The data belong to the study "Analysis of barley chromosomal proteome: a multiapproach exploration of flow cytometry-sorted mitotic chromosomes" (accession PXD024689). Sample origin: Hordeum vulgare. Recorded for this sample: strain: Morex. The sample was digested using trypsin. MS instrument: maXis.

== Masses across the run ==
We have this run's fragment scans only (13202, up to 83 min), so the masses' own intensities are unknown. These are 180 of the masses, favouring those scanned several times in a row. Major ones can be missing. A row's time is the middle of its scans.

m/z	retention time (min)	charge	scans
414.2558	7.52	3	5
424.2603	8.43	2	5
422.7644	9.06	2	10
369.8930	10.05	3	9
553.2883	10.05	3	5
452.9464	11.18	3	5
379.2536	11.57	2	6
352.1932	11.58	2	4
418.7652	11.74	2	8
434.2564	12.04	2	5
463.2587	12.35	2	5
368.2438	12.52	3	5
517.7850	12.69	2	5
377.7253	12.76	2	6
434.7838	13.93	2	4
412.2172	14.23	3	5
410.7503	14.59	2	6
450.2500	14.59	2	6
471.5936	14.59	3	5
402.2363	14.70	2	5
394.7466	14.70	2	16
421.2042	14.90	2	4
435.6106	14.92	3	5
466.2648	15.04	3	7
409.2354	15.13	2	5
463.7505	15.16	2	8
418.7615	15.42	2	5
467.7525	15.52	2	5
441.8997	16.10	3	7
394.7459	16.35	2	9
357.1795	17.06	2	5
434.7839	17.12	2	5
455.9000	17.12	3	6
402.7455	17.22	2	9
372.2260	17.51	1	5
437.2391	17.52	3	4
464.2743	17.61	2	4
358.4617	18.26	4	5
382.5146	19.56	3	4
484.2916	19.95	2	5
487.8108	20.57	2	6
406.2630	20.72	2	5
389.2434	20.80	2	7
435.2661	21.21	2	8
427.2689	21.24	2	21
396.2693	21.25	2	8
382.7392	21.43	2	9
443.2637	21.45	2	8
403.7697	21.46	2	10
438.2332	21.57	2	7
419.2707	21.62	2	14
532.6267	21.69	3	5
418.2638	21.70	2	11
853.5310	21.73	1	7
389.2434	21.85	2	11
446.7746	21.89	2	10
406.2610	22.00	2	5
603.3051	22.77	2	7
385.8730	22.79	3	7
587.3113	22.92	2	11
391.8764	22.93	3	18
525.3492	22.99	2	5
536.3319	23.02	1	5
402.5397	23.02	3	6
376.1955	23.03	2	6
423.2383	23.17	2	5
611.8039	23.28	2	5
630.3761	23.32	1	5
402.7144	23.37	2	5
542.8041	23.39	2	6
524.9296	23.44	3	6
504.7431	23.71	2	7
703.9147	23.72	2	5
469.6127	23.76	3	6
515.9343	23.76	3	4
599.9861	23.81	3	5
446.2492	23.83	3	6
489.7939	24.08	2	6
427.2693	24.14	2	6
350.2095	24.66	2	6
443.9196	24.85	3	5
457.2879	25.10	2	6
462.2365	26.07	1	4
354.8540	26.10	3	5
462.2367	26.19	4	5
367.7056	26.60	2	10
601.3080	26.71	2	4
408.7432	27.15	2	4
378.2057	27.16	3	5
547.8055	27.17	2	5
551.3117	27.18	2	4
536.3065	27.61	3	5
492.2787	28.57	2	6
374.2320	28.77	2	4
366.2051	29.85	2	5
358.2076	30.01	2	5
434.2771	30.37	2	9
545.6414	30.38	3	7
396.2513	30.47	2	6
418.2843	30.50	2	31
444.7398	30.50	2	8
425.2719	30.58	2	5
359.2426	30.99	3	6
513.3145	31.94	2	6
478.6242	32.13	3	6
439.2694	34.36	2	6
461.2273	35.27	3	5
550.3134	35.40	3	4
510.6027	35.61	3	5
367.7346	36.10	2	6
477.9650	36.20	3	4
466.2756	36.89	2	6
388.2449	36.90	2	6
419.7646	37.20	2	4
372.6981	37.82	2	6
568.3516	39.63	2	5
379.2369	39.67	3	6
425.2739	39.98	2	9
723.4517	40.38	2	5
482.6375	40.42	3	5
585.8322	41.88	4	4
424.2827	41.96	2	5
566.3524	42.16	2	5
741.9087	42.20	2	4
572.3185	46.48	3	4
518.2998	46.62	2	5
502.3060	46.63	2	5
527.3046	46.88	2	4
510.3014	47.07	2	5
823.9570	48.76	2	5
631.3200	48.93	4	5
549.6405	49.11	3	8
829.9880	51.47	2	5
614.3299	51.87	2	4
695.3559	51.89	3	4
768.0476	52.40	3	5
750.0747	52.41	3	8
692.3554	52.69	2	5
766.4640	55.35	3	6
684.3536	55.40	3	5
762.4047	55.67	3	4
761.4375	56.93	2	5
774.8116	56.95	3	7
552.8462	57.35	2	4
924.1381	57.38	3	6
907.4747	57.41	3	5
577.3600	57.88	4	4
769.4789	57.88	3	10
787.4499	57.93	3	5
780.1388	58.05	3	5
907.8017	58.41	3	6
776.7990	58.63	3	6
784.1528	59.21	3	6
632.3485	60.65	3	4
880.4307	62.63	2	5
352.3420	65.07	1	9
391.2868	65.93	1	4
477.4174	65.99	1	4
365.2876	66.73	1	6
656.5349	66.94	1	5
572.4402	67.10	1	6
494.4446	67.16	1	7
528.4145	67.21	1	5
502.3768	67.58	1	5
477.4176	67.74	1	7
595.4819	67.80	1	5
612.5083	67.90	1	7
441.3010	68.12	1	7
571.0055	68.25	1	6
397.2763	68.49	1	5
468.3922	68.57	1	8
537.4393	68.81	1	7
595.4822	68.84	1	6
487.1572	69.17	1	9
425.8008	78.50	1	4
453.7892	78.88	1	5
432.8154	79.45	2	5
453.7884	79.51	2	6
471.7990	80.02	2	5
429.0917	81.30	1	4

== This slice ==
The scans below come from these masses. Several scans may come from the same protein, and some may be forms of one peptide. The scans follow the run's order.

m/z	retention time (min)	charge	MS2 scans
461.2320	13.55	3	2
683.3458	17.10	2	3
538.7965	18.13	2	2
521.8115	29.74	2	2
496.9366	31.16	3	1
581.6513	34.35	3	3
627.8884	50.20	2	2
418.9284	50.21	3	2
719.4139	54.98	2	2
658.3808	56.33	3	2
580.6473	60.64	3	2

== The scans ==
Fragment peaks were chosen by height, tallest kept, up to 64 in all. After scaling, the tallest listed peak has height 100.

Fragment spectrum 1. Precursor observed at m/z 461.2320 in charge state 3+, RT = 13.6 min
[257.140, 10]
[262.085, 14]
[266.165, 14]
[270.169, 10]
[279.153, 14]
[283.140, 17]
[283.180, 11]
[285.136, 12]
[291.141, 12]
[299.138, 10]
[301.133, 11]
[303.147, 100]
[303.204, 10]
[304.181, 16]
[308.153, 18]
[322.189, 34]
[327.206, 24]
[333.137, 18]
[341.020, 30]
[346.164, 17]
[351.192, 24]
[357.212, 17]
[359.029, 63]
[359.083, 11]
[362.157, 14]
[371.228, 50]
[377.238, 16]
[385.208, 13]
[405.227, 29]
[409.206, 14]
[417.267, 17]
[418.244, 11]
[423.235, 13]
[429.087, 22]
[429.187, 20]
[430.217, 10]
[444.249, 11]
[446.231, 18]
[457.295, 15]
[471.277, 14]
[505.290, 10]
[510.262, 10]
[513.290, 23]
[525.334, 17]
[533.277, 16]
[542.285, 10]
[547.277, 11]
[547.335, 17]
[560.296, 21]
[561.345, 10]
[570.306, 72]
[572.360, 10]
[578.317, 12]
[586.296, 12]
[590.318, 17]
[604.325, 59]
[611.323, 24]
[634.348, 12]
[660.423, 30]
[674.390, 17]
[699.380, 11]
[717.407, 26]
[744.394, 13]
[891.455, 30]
First choice: M(ox)NTKPSHGPIHF (prob. 60%)
Source protein: Predicted protein (F2EKQ2), if the peptide is right
Fragment matches:
b2	262.09
y2-H2O	285.14
b3-CH4SO	299.14
y2	303.15
int TKP	327.21
int HGPI	405.23
y8++	446.23
y4	513.29
y5	570.31
b6-CH4SO	611.32
y8	891.46

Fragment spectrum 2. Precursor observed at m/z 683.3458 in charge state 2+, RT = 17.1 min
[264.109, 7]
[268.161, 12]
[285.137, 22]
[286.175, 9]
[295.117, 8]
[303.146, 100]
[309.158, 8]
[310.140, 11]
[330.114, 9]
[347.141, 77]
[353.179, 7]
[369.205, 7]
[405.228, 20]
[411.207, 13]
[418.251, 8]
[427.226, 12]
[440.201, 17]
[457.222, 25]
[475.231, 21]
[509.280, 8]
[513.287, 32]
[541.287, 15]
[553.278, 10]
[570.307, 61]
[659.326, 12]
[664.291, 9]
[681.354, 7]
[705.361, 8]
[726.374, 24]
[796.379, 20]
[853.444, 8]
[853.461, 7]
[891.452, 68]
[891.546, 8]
First choice: MNTKPSHGPIHF (prob. 99%)
Source protein: Predicted protein (F2EKQ2)
Fragment matches:
y2-H2O	285.14
y2	303.15
b3-NH3	330.11
b3	347.14
int HGPI	405.23
b4-H2O	457.22
b4	475.23
y4	513.29
y5	570.31
b6	659.33
b7	796.38
y8	891.45

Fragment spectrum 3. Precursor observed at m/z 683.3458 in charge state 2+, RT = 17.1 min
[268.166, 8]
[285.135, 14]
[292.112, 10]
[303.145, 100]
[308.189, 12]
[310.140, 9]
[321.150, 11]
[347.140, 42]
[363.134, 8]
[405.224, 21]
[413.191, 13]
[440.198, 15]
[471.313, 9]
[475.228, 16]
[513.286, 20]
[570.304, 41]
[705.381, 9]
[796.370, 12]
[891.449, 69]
Same precursor as scan 2 and at about the same time. Shared peaks include scan 2's b3, b4, b7, y2, y4, y5 and y8.
First choice: MNTKPSHGPIHF (prob. 85%)
Source protein: Predicted protein (F2EKQ2)
Fragment matches:
int GPI	268.17
y2-H2O	285.14
y2	303.15
b3	347.14
int HGPI	405.22
b4	475.23
y4	513.29
y5	570.30
b7	796.37
y8	891.45

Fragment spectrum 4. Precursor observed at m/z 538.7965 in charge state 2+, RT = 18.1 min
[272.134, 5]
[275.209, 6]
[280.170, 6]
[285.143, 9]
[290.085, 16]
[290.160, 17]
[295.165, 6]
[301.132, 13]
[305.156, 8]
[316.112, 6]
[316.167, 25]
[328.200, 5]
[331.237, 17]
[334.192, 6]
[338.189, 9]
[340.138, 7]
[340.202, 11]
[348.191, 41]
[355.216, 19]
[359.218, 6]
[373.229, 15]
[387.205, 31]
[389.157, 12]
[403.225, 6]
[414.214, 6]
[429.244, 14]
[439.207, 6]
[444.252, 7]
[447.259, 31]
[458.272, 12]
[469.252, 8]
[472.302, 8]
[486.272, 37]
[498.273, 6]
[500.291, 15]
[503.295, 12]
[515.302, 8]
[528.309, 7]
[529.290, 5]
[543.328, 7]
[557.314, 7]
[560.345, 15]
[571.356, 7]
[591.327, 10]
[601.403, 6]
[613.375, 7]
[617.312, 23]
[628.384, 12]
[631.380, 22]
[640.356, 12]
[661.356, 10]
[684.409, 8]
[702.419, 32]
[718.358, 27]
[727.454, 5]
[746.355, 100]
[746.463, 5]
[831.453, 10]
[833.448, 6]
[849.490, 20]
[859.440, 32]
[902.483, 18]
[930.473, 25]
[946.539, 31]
First choice: SRLEMELAK (prob. 99%)
Source protein: Structural maintenance of chromosomes protein (LOC123443704, A0A8I7B1A4)
Fragment matches:
y3	331.24
b3-NH3	340.20
a4	458.27
b4	486.27
b5	617.31
a6	718.36
b6	746.36
y7	833.45
b7	859.44
a8	902.48
b8	930.47
Likely also present: KPFAAIVGGSK (2+, m/z 537.82): y4 348.19, b3 373.23, y5 447.26, b5 515.30, y6 560.35, b6 628.38, y7 631.38, y8 702.42, b7 727.45, y9 849.49, y10 946.54

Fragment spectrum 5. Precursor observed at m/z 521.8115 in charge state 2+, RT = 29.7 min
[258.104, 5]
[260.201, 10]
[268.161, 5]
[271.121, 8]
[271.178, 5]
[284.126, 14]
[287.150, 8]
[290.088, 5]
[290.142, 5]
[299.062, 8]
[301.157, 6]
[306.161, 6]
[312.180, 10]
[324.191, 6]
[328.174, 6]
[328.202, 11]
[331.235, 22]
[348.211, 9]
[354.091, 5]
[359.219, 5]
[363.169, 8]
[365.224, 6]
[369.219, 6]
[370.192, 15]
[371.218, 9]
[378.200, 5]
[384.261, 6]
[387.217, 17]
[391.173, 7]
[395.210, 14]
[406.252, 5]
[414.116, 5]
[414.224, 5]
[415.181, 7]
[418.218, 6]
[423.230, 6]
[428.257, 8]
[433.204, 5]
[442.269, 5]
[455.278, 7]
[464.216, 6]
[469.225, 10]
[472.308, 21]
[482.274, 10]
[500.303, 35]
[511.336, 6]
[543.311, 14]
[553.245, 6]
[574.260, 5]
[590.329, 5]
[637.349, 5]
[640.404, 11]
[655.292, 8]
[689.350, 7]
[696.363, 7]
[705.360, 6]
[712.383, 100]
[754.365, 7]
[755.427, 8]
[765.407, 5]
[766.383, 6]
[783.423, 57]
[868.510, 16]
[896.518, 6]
First choice: RMVIPDALK (prob. 98%)
Source protein: Predicted protein (F2EKQ2)
Fragment matches:
y2	260.20
b2-NH3	271.12
int PDA	284.13
y3	331.24
a3	359.22
b3-NH3	370.19
b3	387.22
y4-H2O	428.26
a4	472.31
b4	500.30
y5	543.31
b6	712.38
a7	755.43
b7-H2O	765.41
b7-NH3	766.38
b7	783.42
y8-H2O	868.51
b8	896.52

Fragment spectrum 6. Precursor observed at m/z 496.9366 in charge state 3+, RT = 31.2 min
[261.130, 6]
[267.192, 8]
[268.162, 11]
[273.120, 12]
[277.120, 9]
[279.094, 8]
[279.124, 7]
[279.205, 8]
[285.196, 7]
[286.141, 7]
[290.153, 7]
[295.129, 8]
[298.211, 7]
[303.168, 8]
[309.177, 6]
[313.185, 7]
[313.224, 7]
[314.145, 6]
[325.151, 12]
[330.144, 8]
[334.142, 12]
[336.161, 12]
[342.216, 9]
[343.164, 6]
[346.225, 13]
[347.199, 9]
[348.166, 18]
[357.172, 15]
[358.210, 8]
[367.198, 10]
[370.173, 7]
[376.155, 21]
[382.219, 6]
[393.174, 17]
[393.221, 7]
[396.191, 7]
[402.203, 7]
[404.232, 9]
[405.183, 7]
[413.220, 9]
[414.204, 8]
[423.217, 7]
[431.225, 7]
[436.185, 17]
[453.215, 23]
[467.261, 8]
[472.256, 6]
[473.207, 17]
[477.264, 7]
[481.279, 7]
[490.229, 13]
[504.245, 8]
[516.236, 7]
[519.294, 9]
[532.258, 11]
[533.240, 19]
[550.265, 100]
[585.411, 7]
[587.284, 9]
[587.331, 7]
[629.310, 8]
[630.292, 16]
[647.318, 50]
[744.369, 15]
First choice: LKAFEGVPPPYDR (prob. 90%)
Source protein: Predicted protein (F2EKQ2)
Fragment matches:
y2-NH3	273.12
int EGV	286.14
b3	313.22
int FEG	334.14
int PYD	376.16
y7-H2O++	413.22
y3-NH3	436.19
y3	453.22
int PPYD	473.21
y4-H2O	532.26
y4-NH3	533.24
y4	550.27
y5-H2O	629.31
y5-NH3	630.29
y5	647.32
y6	744.37

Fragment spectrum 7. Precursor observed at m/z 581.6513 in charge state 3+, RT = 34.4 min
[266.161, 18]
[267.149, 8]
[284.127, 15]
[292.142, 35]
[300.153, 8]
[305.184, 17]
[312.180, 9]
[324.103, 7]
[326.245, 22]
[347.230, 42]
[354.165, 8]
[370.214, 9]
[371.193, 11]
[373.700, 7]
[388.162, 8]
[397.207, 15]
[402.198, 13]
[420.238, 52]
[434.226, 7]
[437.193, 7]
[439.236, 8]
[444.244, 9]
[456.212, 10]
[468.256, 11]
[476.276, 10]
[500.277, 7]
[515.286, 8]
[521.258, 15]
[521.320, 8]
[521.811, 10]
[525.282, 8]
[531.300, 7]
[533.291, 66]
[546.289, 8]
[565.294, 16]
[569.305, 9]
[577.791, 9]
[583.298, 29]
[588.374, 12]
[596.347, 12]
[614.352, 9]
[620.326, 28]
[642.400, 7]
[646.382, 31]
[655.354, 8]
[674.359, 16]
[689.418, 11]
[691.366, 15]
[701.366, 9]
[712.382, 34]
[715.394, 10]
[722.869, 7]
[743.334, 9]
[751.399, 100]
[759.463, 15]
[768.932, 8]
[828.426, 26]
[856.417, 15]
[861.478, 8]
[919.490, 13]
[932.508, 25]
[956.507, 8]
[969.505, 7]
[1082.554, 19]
First choice: LQPGHKYC(cam)LLGELSK (prob. 99%)
Source protein: Predicted protein (F2EKQ2)
Fragment matches:
b5++	267.15
int PGH	292.14
y3	347.23
int PGHK	420.24
y4	476.28
y5-H2O	515.29
b5	533.29
int PGHKY	583.30
y6	646.38
y11++	674.36
int PGHKYC(cam)	743.33
y13++	751.40
y7	759.46
y8	919.49
y9	1082.55

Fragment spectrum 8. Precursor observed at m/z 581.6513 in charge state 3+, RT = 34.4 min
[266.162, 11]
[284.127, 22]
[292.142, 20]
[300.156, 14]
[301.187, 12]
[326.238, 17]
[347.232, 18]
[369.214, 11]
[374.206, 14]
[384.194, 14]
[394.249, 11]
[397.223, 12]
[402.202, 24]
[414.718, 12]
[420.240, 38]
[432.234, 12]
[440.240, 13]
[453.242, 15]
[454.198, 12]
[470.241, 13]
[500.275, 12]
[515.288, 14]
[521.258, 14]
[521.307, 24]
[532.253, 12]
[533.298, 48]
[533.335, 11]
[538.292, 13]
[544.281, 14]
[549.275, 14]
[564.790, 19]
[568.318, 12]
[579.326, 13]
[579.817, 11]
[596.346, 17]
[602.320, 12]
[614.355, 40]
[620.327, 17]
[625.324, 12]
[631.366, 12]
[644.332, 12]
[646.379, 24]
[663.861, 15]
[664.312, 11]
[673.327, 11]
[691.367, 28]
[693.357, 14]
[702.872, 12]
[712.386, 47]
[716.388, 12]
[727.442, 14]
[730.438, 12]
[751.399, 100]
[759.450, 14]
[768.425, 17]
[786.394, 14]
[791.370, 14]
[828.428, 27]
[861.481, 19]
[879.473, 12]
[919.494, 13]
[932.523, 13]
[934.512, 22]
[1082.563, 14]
Same precursor as scan 7 and at about the same time. Recurring here: scan 7's y3, y6, y8, y9 and y13++.
First choice: LQPGHKYC(cam)LLGELSK (prob. 99%)
Source protein: Predicted protein (F2EKQ2)
Fragment matches:
int PGH	292.14
int LGE	300.16
y3	347.23
int PGHK	420.24
y5-H2O	515.29
y5	533.30
b9++	549.28
b11-H2O++	625.32
y6	646.38
y12++	702.87
y13++	751.40
y8	919.49
y9	1082.56

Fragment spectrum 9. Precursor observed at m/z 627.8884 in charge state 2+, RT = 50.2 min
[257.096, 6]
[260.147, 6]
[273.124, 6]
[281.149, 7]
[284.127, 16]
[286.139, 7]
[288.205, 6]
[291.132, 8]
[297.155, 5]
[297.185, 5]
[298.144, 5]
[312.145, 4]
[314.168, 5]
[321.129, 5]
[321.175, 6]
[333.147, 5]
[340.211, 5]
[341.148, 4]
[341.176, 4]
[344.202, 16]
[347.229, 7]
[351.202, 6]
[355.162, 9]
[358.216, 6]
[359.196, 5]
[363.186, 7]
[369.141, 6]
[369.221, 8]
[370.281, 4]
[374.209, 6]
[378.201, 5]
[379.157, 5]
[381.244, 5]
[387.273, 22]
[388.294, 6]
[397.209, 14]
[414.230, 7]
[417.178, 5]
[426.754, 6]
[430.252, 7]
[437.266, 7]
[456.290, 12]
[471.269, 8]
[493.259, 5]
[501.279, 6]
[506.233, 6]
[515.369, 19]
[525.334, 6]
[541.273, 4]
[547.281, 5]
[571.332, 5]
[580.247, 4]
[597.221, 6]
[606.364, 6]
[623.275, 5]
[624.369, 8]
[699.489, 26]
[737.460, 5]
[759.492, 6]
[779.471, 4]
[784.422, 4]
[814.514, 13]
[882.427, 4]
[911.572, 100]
First choice: MVIPDALKVLR (prob. 99%)
Source protein: Predicted protein (F2EKQ2)
Fragment matches:
int PDA	284.13
y2	288.21
b3	344.20
y3	387.27
int IPDA	397.21
y8++	456.29
y4	515.37
y6	699.49
y7	814.51
y8	911.57

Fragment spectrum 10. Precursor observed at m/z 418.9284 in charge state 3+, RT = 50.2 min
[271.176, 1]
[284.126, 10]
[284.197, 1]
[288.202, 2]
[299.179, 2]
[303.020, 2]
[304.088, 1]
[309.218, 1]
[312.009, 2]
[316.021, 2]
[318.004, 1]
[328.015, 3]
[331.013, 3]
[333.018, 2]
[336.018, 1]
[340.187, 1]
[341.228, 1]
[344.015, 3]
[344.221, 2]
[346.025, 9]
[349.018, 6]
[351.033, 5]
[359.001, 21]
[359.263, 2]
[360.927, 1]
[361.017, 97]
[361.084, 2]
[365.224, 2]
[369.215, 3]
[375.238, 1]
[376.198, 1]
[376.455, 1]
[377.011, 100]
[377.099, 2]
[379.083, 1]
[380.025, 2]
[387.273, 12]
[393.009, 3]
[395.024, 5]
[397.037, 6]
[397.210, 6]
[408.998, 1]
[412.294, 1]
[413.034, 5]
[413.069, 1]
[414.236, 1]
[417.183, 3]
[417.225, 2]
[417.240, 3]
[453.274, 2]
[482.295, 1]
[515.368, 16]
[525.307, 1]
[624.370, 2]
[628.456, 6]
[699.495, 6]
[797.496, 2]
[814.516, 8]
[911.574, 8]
The same neutral mass as scan 9, in a different charge state and at about the same time. Recurring here: scan 9's y2, y3, y4, y6, y7 and y8.
First choice: MVIPDALKVLR (prob. 99%)
Source protein: Predicted protein (F2EKQ2)
Fragment matches:
y2-NH3	271.18
y2	288.20
y3	387.27
y4	515.37
y5	628.46
y6	699.50
y7-NH3	797.50
y7	814.52
y8	911.57

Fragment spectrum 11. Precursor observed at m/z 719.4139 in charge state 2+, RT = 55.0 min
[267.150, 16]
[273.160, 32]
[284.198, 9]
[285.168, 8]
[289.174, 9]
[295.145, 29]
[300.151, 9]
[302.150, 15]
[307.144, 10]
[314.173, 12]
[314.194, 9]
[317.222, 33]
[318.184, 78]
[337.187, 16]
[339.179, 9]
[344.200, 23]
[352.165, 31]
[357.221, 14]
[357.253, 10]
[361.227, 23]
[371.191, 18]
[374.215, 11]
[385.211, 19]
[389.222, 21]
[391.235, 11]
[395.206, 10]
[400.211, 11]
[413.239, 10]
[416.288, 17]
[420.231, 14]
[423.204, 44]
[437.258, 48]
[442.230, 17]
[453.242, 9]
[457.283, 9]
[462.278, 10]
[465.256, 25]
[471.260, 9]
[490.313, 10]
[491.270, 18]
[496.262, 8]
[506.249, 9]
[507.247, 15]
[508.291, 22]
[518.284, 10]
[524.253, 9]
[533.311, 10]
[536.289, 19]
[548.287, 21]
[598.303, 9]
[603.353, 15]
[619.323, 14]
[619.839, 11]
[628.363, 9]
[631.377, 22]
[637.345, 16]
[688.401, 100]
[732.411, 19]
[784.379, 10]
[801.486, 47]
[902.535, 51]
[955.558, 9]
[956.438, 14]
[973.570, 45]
First choice: LGFFATLGNTVVAK (prob. 99%)
Source protein: Structural maintenance of chromosomes protein (LOC123443704, A0A8I7B1A4)
Fragment matches:
int FF-CO	267.15
int FF	295.15
y3	317.22
b3	318.18
int GFF	352.17
y4	416.29
int GFFA	423.20
a4	437.26
b4	465.26
a5	508.29
b5-H2O	518.28
b5	536.29
b6-H2O	619.32
y6	631.38
b6	637.35
y7	688.40
b7-H2O	732.41
y8	801.49
y9	902.54
y10-H2O	955.56
y10	973.57
Likely also present: IAEAVGDWFFER (2+, m/z 720.36): b3 314.17, b4 385.21, y4 598.30, y5 784.38

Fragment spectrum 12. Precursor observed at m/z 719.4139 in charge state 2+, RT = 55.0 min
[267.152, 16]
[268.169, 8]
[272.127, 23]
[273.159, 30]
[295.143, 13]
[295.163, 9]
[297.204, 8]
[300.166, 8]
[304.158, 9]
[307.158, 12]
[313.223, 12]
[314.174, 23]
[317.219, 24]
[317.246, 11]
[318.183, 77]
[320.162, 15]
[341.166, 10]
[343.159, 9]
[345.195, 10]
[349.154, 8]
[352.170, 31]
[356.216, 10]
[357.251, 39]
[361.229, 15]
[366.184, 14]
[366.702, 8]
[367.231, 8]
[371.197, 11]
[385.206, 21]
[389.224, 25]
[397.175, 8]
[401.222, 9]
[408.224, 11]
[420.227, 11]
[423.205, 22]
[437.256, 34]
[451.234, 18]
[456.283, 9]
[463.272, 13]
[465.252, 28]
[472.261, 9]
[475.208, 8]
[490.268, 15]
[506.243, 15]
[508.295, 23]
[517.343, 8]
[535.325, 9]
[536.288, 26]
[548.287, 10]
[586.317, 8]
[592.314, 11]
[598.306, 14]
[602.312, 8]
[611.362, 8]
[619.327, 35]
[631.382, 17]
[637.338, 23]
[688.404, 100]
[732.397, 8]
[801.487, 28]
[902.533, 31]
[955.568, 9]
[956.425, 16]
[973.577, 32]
Same precursor as scan 11 and at about the same time. Shared peaks include scan 11's b5, b6, y3, y6, y7, y8, y9 and y10.
First choice: LGFFATLGNTVVAK (prob. 99%)
Source protein: Structural maintenance of chromosomes protein (LOC123443704, A0A8I7B1A4)
Fragment matches:
y3	317.22
b3	318.18
int FAT	320.16
int GFF	352.17
int FFA	366.18
int GFFA	423.21
a4	437.26
b4	465.25
a5	508.30
y5	517.34
b5	536.29
b6-H2O	619.33
y6	631.38
b6	637.34
y7	688.40
y8	801.49
y9	902.53
y10-H2O	955.57
y10	973.58
Likely also present: IAEAVGDWFFER (2+, m/z 720.36): b3 314.17, y3 451.23, y4 598.31, y7 956.43

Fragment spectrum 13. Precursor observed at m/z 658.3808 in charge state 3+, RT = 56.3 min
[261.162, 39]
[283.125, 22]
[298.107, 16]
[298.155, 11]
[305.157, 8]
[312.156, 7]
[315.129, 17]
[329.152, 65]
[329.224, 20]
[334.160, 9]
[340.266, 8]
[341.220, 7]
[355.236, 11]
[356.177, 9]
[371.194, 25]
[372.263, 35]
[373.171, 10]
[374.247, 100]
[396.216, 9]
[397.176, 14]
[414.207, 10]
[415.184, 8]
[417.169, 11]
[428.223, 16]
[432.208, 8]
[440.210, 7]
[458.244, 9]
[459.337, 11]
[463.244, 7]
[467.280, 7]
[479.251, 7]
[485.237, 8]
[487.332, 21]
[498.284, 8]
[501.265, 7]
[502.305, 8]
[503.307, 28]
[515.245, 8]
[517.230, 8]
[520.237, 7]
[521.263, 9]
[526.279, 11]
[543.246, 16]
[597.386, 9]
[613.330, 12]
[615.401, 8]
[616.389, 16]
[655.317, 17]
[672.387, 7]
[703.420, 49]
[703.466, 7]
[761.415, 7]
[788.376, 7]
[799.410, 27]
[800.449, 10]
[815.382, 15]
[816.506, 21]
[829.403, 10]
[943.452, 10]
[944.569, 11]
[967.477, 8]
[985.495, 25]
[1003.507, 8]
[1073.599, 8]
First choice: FLILQGEVEQISLMKPK (prob. 98%)
Source protein: Structural maintenance of chromosomes protein (LOC123443704, A0A8I7B1A4)
Fragment matches:
b2	261.16
y3-NH3	355.24
int EQI	371.19
y3	372.26
b3	374.25
int GEVE	415.18
a4	459.34
b4	487.33
y4	503.31
b5-H2O	597.39
y5	616.39
y6	703.42
y14++	800.45
y7	816.51
y8	944.57
y9	1073.60

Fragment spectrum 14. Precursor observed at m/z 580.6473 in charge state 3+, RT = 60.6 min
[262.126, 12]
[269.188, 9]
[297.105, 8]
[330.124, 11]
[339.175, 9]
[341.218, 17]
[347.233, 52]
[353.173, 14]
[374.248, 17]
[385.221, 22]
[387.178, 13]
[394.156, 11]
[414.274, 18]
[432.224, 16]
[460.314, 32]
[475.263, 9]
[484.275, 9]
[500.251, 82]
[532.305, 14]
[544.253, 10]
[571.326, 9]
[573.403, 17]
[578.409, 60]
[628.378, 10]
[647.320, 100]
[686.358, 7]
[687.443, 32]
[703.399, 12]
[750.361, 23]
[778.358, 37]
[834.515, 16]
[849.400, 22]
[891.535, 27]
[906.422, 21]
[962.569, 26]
First choice: RLDDFMAGFNLISLK (prob. 99%)
Source protein: Structural maintenance of chromosomes protein (LOC123443704, A0A8I7B1A4)
Fragment matches:
y3	347.23
b3	385.22
int GFNL	432.22
y4	460.31
b4	500.25
y5	573.40
b5	647.32
y6	687.44
a6	750.36
b6	778.36
y7	834.52
b7	849.40
y8	891.54
b8	906.42
y9	962.57

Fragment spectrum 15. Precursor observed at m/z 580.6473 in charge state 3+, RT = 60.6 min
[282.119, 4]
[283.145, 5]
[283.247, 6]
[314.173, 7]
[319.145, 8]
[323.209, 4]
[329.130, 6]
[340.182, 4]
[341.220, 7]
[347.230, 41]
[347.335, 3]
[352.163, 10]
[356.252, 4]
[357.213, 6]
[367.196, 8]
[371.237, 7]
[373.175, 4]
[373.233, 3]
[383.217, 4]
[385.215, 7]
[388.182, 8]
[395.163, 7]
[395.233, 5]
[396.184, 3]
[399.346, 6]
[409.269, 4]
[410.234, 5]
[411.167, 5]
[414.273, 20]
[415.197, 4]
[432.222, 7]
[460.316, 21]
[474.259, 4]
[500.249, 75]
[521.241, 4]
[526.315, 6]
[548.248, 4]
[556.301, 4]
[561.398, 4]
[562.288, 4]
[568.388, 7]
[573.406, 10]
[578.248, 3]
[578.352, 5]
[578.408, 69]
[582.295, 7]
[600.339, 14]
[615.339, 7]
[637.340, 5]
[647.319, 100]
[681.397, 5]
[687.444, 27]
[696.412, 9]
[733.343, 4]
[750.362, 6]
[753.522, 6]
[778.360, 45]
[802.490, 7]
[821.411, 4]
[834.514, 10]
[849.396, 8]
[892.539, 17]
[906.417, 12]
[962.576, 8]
Same precursor as scan 14 and at about the same time. Shared peaks include scan 14's b7, b8, y3, y4, y5, y6, y7 and y9.
First choice: RLDDFMAGFNLISLK (prob. 99%)
Source protein: Structural maintenance of chromosomes protein (LOC123443704, A0A8I7B1A4)
Fragment matches:
int NLI	341.22
y3	347.23
y4	460.32
b4	500.25
y5	573.41
b5	647.32
y6	687.44
a6	750.36
b6	778.36
y7	834.51
b7	849.40
b8	906.42
y9	962.58

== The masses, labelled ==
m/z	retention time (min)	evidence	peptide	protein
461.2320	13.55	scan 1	M(ox)NTKPSHGPIHF (uncertain)	Predicted protein (F2EKQ2), if the peptide is right
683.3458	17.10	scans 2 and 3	MNTKPSHGPIHF	Predicted protein (F2EKQ2)
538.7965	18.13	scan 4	SRLEMELAK	Structural maintenance of chromosomes protein (A0A8I7B1A4)
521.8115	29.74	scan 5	RMVIPDALK	Predicted protein (F2EKQ2)
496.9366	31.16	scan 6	LKAFEGVPPPYDR	Predicted protein (F2EKQ2)
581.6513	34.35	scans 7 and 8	LQPGHKYC(cam)LLGELSK	Predicted protein (F2EKQ2)
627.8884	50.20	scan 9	MVIPDALKVLR	Predicted protein (F2EKQ2)
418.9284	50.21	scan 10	MVIPDALKVLR	Predicted protein (F2EKQ2)
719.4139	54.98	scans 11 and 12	LGFFATLGNTVVAK	Structural maintenance of chromosomes protein (A0A8I7B1A4)
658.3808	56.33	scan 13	FLILQGEVEQISLMKPK	Structural maintenance of chromosomes protein (A0A8I7B1A4)
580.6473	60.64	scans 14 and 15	RLDDFMAGFNLISLK	Structural maintenance of chromosomes protein (A0A8I7B1A4)

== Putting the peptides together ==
- Scans 2, 3, 5, 6, 7, 8, 9 and 10: 5 peptides of Predicted protein (F2EKQ2). These scans cover residues 111-122, 151-163 and 166-192 of its 250 residues. Scan 1 may belong here too.
- Scans 4, 11, 12, 13, 14 and 15: 4 peptides of Structural maintenance of chromosomes protein (LOC123443704, A0A8I7B1A4). These scans cover residues 166-182, 648-661, 755-763 and 1083-1097 of its 1237 residues.